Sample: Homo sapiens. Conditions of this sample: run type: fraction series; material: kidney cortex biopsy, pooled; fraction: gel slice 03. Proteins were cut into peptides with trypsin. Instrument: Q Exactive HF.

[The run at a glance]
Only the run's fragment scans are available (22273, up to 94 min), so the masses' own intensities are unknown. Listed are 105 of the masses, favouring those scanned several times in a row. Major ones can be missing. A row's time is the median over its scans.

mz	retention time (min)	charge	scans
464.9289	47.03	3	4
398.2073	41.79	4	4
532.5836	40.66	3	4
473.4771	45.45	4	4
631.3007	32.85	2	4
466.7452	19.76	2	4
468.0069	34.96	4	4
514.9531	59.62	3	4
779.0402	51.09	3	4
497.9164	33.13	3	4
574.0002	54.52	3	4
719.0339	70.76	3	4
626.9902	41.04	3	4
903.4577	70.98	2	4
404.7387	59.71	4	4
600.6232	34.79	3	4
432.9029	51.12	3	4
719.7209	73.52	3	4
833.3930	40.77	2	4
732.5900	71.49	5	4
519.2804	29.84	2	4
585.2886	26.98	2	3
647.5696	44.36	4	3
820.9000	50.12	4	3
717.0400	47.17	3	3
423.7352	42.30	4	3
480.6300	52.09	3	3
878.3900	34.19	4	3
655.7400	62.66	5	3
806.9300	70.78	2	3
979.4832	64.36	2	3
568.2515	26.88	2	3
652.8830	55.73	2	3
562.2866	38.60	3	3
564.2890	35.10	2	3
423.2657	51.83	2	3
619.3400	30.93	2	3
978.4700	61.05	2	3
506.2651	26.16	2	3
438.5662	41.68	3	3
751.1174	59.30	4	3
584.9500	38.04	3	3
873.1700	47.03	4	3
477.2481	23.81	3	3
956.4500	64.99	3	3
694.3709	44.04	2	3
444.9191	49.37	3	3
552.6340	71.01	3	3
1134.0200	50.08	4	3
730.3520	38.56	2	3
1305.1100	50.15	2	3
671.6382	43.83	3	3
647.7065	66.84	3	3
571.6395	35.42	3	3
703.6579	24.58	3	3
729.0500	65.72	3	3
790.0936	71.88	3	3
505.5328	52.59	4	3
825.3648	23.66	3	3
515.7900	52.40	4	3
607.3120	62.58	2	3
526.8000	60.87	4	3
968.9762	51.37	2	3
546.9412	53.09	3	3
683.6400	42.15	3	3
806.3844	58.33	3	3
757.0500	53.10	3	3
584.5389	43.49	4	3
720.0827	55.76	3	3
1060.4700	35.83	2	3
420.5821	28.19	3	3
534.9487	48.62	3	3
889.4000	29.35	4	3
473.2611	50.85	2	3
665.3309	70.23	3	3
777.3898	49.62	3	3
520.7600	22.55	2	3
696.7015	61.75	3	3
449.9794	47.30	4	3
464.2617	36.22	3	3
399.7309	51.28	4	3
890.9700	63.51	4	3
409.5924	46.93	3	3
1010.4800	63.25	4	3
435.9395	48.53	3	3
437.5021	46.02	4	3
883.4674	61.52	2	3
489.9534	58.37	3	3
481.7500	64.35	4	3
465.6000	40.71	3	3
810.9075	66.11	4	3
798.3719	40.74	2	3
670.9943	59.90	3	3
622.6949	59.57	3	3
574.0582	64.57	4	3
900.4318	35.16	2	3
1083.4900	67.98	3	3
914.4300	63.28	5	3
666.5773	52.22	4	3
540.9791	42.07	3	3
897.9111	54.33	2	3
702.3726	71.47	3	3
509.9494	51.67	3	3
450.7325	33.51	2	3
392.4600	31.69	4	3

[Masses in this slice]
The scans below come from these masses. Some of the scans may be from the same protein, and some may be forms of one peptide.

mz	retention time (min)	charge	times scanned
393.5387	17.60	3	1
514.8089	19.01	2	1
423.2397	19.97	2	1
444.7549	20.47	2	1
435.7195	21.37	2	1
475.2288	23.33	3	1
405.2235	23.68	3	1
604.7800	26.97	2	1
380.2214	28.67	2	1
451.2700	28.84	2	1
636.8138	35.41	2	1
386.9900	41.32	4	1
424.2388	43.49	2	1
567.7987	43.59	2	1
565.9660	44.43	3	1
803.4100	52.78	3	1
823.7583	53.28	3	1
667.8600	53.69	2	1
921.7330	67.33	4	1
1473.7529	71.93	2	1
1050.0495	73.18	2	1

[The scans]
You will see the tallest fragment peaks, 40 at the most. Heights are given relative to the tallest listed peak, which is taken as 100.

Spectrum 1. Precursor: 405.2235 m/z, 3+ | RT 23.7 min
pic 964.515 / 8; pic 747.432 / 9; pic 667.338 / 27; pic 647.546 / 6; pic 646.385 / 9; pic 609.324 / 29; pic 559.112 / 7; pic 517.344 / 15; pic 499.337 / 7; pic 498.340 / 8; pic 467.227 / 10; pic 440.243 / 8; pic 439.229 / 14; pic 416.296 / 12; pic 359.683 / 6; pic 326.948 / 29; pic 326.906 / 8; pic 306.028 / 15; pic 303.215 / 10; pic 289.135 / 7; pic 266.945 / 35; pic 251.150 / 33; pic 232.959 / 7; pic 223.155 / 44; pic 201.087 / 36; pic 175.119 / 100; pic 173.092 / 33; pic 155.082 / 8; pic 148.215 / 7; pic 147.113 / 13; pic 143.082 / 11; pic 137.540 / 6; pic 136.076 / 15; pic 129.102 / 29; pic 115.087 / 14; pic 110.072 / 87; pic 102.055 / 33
Fragment annotation: 175.119 -> y1 | 110.072 -> H immonium | 223.155 -> a2 | 102.055 -> E immonium | 251.150 -> b2 | 517.344 -> y4 | 439.229 -> a4 | 416.296 -> y3 | 467.227 -> b4 | 303.215 -> y2 | 646.385 -> y5 | 747.432 -> y6 | 499.337 -> y4-18
Peptide call: HISETETLKR, probability 99%

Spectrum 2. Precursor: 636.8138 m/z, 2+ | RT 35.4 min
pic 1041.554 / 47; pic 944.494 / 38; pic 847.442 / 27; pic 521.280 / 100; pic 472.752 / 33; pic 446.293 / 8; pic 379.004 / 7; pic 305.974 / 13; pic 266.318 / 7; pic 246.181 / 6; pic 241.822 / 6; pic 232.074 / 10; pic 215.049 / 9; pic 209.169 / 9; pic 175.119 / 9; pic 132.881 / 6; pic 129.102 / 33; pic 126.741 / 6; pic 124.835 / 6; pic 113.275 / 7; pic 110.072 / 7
Fragment annotation: 521.280 -> y10(2+) | 1041.554 -> y10 | 944.494 -> y9 | 472.752 -> y9(2+) | 847.442 -> y8 | 232.074 -> b2 | 175.119 -> y1
Peptide call: AC[Carbamidomethyl]PPGTAAC[Carbamidomethyl]LVR, probability 90%

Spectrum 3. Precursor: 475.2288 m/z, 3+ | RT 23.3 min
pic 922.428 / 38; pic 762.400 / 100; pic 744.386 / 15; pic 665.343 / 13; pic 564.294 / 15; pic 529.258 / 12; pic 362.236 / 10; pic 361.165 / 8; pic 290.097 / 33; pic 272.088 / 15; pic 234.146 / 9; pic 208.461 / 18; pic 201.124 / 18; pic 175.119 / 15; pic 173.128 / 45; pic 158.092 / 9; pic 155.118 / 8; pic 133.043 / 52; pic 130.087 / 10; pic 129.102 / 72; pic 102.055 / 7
Fragment annotation: 762.400 -> y7 | 129.102 -> y1-18 | 133.043 -> C(cam) immonium | 173.128 -> a2 | 922.428 -> y8 | 290.097 -> internal SSD | 201.124 -> b2 | 744.386 -> y7-18 | 564.294 -> y5 | 272.088 -> internal SSD-18 | 665.343 -> y6 | 529.258 -> internal PTSDK | 362.236 -> y3 | 130.087 -> y1-17 | 234.146 -> y2
Peptide call: LSSDVC[Carbamidomethyl]PTSDKSK, probability 99%

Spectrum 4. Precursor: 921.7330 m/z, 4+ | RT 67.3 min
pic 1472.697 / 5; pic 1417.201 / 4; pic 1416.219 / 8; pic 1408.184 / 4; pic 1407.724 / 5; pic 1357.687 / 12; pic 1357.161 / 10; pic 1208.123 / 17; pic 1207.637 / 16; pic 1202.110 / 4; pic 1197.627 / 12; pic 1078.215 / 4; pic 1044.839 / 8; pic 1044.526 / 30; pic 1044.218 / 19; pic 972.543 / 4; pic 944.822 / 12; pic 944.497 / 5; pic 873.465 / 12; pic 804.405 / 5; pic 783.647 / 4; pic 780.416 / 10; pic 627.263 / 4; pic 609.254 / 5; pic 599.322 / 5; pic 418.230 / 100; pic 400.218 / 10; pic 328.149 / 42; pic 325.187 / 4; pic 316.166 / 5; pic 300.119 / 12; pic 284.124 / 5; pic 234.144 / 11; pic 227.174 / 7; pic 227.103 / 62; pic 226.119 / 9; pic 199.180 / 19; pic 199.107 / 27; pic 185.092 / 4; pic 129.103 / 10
Fragment annotation: 418.230 -> y4 | 227.103 -> internal PE | 328.149 -> internal PET | 199.107 -> internal TP | 199.180 -> a2 | 1044.218 -> y28(3+) | 1197.627 -> y12 | 300.119 -> internal PSD | 873.465 -> y9 | 234.144 -> y2 | 400.218 -> y4-18 | 129.103 -> y1-18 | 226.119 -> internal PQ | 1416.219 -> y25(2+) | 227.174 -> b2 | 599.322 -> y12(2+) | 944.497 -> y25(3+) | 316.166 -> internal PFA | 1407.724 -> y25-17(2+) | 284.124 -> internal ADP | 325.187 -> internal PQV | 972.543 -> y10 | 627.263 -> internal PETPSD | 1202.110 -> y21(2+) | 185.092 -> internal PS
Peptide call: LLPETPSDPFAIWQITDRDYKPQVGVIADPSSK, probability 90%

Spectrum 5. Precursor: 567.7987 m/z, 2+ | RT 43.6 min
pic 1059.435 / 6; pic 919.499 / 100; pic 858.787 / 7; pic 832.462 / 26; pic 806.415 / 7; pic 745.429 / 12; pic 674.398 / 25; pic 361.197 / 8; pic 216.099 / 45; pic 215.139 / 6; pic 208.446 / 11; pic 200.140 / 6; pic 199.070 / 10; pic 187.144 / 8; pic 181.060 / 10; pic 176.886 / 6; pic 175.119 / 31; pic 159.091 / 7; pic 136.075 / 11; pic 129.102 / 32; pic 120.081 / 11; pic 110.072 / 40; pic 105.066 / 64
Fragment annotation: 919.499 -> y8 | 216.099 -> b2 | 175.119 -> y1 | 832.462 -> y7 | 674.398 -> y5 | 745.429 -> y6 | 199.070 -> b2-17 | 361.197 -> y2 | 159.091 -> W immonium
Peptide call: SQSSASLIWR, probability 99%

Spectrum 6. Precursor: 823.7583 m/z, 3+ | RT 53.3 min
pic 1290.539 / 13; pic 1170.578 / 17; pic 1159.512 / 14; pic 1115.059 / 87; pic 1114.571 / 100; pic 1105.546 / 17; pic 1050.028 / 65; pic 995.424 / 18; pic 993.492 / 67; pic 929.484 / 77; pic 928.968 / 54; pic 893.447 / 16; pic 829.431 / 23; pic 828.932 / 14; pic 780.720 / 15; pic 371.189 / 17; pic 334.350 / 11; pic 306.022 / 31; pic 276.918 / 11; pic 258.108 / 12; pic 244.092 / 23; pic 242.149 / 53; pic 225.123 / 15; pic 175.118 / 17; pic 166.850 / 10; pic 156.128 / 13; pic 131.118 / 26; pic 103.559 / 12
Fragment annotation: 1114.571 -> y18(2+) | 993.492 -> y16(2+) | 1050.028 -> y17(2+) | 928.968 -> y15(2+) | 242.149 -> b2 | 829.431 -> y13(2+) M+1 | 175.118 -> y1 | 1105.546 -> y18-18(2+) | 371.189 -> b3 | 893.447 -> y14(2+) | 225.123 -> b2-17 | 828.932 -> y13(2+) | 258.108 -> internal QE
Peptide call: LQELEAEQQQIQEERELLSR, probability 90%

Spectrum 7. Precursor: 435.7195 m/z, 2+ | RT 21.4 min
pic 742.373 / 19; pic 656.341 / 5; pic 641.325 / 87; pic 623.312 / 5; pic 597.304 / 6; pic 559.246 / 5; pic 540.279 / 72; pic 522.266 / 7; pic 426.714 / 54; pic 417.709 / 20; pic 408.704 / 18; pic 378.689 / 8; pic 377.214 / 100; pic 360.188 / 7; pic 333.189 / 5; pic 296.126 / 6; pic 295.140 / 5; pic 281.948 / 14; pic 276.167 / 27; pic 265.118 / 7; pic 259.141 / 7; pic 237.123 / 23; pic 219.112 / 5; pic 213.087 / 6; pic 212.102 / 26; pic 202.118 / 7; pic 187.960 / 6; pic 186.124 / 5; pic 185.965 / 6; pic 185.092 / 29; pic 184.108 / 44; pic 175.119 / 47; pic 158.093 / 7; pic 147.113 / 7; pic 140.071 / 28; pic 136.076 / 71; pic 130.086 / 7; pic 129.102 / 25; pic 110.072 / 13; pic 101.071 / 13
Fragment annotation: 377.214 -> y3 | 641.325 -> y5 | 540.279 -> y4 | 136.076 -> Y immonium | 426.714 -> p-18(2+) | 175.119 -> y1 | 276.167 -> y2 | 212.102 -> b2-18 | 237.123 -> internal TY-28 | 742.373 -> y6 | 101.071 -> a1 | 265.118 -> internal TY | 259.141 -> y2-17 | 522.266 -> y4-18 | 202.118 -> a2 | 360.188 -> y3-17 | 158.093 -> y1-17 | 213.087 -> b2-17 | 623.312 -> y5-18
Peptide call: QTTYTTR, probability 99%

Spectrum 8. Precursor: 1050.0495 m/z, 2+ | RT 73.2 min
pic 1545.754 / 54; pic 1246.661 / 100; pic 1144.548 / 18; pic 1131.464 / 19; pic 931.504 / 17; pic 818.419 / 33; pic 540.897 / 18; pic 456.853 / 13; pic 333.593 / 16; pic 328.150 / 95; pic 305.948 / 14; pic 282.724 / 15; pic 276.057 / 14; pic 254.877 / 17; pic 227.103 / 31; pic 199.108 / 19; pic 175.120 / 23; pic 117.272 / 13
Fragment annotation: 1246.661 -> y10 | 328.150 -> internal PET | 818.419 -> y6 | 227.103 -> internal PE | 175.120 -> y1 | 199.108 -> internal TP | 931.504 -> y7
Peptide call: LLPETPSDPFAIWQITDR, probability 90%

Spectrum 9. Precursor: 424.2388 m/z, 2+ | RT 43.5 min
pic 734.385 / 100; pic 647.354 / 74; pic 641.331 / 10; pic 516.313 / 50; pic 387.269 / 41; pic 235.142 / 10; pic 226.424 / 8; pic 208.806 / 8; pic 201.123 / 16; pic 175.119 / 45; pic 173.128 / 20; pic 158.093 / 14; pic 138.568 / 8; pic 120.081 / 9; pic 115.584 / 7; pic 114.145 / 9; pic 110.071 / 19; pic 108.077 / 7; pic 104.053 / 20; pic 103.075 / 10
Fragment annotation: 734.385 -> y6 | 647.354 -> y5 | 516.313 -> y4 | 175.119 -> y1 | 387.269 -> y3 | 173.128 -> a2 | 104.053 -> M immonium | 201.123 -> b2 | 158.093 -> y1-17
Peptide call: LSMEVLR, probability 99%

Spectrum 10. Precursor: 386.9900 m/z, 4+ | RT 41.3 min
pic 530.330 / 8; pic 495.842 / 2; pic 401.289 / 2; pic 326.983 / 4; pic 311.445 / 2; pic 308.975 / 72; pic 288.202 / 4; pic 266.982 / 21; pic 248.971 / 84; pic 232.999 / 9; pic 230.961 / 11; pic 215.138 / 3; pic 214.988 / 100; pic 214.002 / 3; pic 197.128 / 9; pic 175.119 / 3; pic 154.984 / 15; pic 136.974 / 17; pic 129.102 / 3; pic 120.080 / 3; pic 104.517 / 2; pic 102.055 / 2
Fragment annotation: 197.128 -> b2-18 | 288.202 -> y2 | 175.119 -> y1 | 215.138 -> b2 | 120.080 -> F immonium | 401.289 -> y3 | 102.055 -> E immonium
Peptide call: TIAFLLKELDILR, probability 90%

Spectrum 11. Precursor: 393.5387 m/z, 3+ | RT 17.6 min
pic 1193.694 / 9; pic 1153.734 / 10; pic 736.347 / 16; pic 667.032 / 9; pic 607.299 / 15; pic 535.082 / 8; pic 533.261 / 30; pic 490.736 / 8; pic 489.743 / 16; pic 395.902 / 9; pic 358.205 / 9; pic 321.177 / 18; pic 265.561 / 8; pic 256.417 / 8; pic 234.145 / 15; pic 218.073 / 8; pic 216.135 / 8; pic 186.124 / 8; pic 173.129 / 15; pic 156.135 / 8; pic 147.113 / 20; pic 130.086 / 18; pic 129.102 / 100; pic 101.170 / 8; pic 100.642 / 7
Fragment annotation: 129.102 -> y1-18 | 533.261 -> y11(2+) | 147.113 -> y1 | 321.177 -> y3 | 130.086 -> y1-17 | 489.743 -> y10(2+) | 736.347 -> y7 | 607.299 -> y6 | 234.145 -> y2 | 173.129 -> a2 | 216.135 -> y2-18 | 186.124 -> internal GK
Peptide call: ISGGKENTASSK, probability 99%

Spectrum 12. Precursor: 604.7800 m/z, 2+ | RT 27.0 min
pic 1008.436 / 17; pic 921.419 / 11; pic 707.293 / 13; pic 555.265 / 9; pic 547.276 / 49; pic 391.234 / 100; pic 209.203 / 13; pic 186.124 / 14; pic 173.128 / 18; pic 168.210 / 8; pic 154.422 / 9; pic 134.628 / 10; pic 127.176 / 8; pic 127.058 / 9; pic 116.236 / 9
Fragment annotation: 547.276 -> y5 | 173.128 -> a2 | 1008.436 -> y9 | 707.293 -> y6
Peptide call: LSSDVC[Carbamidomethyl]PTSDK, probability 90%

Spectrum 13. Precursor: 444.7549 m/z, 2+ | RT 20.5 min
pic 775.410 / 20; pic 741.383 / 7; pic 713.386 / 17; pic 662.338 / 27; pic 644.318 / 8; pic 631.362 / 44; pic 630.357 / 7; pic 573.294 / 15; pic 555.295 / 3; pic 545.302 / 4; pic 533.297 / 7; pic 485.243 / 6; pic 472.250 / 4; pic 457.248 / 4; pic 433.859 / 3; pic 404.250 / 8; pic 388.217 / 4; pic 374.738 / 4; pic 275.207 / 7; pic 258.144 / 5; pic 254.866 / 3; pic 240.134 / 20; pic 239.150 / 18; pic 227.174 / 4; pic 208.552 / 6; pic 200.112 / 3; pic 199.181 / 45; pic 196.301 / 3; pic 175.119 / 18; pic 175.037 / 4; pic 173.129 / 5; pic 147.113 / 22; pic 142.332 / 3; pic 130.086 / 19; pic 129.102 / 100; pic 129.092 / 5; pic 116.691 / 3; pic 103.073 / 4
Fragment annotation: 129.102 -> y1-18 | 199.181 -> a2 | 662.338 -> y5 | 147.113 -> y1 | 775.410 -> y6 | 130.086 -> y1-17 | 404.250 -> y3 | 644.318 -> y5-18 | 533.297 -> y4 | 275.207 -> y2 | 258.144 -> y4-18(2+) | 227.174 -> b2 | 388.217 -> y6(2+)
Peptide call: IIEEEKK, probability 99%

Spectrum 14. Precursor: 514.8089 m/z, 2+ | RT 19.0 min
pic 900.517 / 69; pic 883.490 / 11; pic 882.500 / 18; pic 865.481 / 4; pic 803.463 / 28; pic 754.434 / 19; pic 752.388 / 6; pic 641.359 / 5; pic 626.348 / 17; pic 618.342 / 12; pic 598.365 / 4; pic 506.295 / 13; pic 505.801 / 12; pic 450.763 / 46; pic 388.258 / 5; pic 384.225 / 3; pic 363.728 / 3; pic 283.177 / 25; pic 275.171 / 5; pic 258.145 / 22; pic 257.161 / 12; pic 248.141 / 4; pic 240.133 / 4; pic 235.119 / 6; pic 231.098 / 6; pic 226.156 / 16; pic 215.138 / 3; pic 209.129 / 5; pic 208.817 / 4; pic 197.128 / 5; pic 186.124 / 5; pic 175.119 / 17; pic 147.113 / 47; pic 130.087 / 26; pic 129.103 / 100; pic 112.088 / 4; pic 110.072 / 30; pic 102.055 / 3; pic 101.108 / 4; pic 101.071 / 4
Fragment annotation: 129.103 -> y1-18 | 900.517 -> y8 | 147.113 -> y1 | 450.763 -> y8(2+) | 803.463 -> y7 | 130.087 -> y1-17 | 283.177 -> b3 | 258.145 -> y2-17 | 754.434 -> b7 | 882.500 -> b8 | 626.348 -> internal PGKTEI | 226.156 -> b2 | 506.295 -> p-17(2+) | 618.342 -> y5 | 257.161 -> y2-18 | 505.801 -> p-18(2+) | 883.490 -> y8-17 | 231.098 -> internal TE | 388.258 -> y3 | 275.171 -> y2 | 209.129 -> b2-17 | 186.124 -> internal GK | 641.359 -> b6 | 101.071 -> Q immonium | 101.108 -> a1 | 865.481 -> b8-17 | 384.225 -> internal PGKT | 102.055 -> E immonium
Peptide call: KPGKTEIQK, probability 99%

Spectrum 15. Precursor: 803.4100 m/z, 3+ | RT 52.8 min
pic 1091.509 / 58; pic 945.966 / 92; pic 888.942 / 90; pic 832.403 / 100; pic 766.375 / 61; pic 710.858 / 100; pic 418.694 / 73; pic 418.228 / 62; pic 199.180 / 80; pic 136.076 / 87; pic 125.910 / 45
Fragment annotation: 710.858 -> y12(2+) | 832.403 -> y14(2+) | 945.966 -> y16(2+) | 888.942 -> y15(2+) | 136.076 -> Y immonium | 199.180 -> a2 | 766.375 -> y13-18(2+) | 1091.509 -> y18(2+)
Peptide call: ILYQNLNEPTTWSLTSDRTR, probability 90%

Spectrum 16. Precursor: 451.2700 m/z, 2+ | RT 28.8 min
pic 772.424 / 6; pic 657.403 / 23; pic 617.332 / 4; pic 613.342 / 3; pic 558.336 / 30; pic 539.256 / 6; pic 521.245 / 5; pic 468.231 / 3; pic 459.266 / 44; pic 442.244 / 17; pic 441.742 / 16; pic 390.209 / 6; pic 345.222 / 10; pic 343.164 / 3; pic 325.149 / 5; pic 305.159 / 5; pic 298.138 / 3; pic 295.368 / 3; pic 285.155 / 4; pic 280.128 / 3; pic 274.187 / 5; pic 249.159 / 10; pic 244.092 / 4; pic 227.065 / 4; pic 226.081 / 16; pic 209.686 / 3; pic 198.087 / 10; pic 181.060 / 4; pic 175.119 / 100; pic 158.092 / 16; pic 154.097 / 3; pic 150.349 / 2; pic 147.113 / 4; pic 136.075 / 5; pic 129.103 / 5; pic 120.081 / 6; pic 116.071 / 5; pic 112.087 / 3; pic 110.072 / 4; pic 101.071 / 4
Fragment annotation: none made
Peptide call: no reliable match
A peptide near this m/z would explain some peaks: QDVVNAVR (2+, m/z 450.75): 175.119 -> y1 | 244.092 -> b2 | 274.187 -> y2 | 343.164 -> b3 | 345.222 -> y3 | 459.266 -> y4 | 558.336 -> y5 | 657.403 -> y6

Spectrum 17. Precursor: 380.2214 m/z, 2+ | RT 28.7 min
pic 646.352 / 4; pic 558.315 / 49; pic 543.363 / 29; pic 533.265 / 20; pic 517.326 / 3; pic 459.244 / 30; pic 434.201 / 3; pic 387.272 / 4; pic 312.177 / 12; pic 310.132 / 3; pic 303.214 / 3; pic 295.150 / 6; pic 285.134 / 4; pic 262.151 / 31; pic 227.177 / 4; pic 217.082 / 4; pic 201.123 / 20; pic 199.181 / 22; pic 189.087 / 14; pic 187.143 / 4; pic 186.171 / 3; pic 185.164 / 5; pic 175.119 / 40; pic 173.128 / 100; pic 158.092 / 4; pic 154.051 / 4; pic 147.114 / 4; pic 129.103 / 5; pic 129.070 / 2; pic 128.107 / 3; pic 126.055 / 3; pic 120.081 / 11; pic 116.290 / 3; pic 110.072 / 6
Fragment annotation: 175.119 -> y1 | 262.151 -> y2 | 199.181 -> a2 | 533.265 -> y5 | 646.352 -> y6 | 158.092 -> y1-17 | 227.177 -> b2 | 434.201 -> y4
Peptide call: ILVGDSR, probability 98%

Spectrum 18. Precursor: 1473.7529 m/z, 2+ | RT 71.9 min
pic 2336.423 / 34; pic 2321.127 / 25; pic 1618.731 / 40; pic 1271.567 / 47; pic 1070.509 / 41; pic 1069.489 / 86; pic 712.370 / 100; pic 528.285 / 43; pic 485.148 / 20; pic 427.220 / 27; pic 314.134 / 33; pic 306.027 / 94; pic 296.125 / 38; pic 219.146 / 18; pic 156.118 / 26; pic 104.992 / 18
Fragment annotation: 712.370 -> y7 | 1069.489 -> y11 | 1271.567 -> y13 | 528.285 -> y5 | 1618.731 -> y16 | 296.125 -> internal PDT-18 | 314.134 -> internal PDT
Peptide call: LIPDTLYSVNLVALYSDGEGNPSPAQGR, probability 60%

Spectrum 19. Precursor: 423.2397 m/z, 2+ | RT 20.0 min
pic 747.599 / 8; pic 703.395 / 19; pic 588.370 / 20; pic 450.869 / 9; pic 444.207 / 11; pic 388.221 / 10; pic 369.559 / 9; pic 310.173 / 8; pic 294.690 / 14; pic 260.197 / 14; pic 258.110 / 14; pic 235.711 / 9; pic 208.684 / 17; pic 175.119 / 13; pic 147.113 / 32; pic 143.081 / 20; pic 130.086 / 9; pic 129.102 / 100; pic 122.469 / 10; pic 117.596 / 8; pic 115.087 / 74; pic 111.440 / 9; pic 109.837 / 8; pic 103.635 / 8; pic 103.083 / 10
Fragment annotation: 129.102 -> y1-18 | 115.087 -> a2 | 147.113 -> y1 | 588.370 -> y5 | 143.081 -> b2 | 703.395 -> y6 | 258.110 -> b3 | 294.690 -> y5(2+) | 260.197 -> y2 | 444.207 -> internal DAKE | 130.086 -> y1-17
Peptide call: AADAKELK, probability 98%

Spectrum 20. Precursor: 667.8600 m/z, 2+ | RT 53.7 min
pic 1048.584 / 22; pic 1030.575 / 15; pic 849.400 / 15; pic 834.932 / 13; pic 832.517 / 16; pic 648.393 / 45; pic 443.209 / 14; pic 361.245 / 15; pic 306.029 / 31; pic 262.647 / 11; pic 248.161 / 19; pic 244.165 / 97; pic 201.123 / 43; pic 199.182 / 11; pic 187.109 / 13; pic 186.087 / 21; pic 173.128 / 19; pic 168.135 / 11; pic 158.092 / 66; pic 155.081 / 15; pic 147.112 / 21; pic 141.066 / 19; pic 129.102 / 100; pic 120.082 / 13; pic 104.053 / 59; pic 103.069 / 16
Fragment annotation: 129.102 -> y1-18 | 158.092 -> a2 | 648.393 -> y6 | 1048.584 -> y10 | 147.112 -> y1 | 186.087 -> b2 | 248.161 -> y2 | 832.517 -> y8 | 1030.575 -> y10-18 | 361.245 -> y3
Peptide call: NATTDALTSVLTK, probability 99%

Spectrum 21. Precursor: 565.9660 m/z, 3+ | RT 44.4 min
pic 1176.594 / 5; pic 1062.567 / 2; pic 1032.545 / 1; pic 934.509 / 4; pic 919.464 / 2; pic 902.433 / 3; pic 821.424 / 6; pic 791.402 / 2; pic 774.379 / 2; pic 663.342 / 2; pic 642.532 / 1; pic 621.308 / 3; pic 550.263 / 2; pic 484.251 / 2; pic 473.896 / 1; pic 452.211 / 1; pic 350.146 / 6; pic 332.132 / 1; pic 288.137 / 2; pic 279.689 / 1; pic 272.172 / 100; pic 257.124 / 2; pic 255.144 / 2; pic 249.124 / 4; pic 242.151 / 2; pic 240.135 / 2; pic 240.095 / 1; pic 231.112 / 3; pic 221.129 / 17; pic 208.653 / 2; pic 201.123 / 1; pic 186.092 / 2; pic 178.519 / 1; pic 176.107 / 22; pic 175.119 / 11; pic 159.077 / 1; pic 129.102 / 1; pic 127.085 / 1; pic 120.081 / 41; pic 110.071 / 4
Fragment annotation: 272.172 -> y2 | 120.081 -> F immonium | 221.129 -> a2 | 175.119 -> y1 | 350.146 -> internal HPD | 821.424 -> y7 | 934.509 -> y8 | 110.071 -> H immonium | 249.124 -> b2 | 231.112 -> b2-18 | 621.308 -> y5 | 484.251 -> y4 | 288.137 -> b3-18 | 257.124 -> internal QQ | 1062.567 -> y9 | 255.144 -> y2-17 | 242.151 -> internal LQ | 159.077 -> internal TG | 201.123 -> internal SL
Peptide call: FTGSLQQLTVHPDPR, probability 99%

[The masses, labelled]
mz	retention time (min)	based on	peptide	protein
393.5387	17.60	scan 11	ISGGKENTASSK	AKAP9
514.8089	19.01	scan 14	KPGKTEIQK	COL12A1
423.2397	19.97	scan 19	AADAKELK	COL12A1
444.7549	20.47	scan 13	IIEEEKK	AKAP9 (or a close relative)
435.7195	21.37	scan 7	QTTYTTR	IGF2R
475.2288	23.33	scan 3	LSSDVC[Carbamidomethyl]PTSDKSK	IGF2R
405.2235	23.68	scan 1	HISETETLKR	AKAP9
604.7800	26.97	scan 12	LSSDVC[Carbamidomethyl]PTSDK	IGF2R
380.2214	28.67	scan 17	ILVGDSR	WDFY3 (or a close relative)
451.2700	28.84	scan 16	unlabelled	-
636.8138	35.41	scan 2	AC[Carbamidomethyl]PPGTAAC[Carbamidomethyl]LVR	IGF2R
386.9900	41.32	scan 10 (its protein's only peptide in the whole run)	TIAFLLKELDILR	MIPOL1 (rests on one peptide)
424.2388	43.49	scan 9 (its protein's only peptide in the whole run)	LSMEVLR	SLC22A6 (rests on one peptide)
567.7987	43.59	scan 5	SQSSASLIWR	AKAP9
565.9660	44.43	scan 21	FTGSLQQLTVHPDPR	COL15A1
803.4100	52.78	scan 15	ILYQNLNEPTTWSLTSDRTR	AKAP9
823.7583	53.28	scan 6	LQELEAEQQQIQEERELLSR	AKAP9
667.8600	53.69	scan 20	NATTDALTSVLTK	ANK3
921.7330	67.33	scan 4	LLPETPSDPFAIWQITDRDYKPQVGVIADPSSK	COL12A1
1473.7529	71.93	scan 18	LIPDTLYSVNLVALYSDGEGNPSPAQGR (uncertain)	COL12A1, if the peptide is right
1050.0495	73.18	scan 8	LLPETPSDPFAIWQITDR	COL12A1

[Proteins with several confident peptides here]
- Scans 1, 5, 6, 11, 13 and 15: 6 peptides of A-kinase anchor protein 9 (AKAP9, Q99996). These scans cover residues 338-344, 1464-1475, 1763-1772, 1959-1978, 2846-2855 and 3459-3478 of its 3907 residues. 1 of the peptides could also come from a close relative.
- Scans 2, 3, 7 and 12: 4 peptides of Cation-independent mannose-6-phosphate receptor (IGF2R, P11717). These scans cover residues 227-238, 882-888 and 1265-1277 of its 2491 residues.
- Scans 4, 8, 14 and 19: 4 peptides of Collagen alpha-1(XII) chain (COL12A1, Q99715). These scans cover residues 124-132, 278-285 and 2585-2617 of its 3063 residues. Scan 18 may belong here too.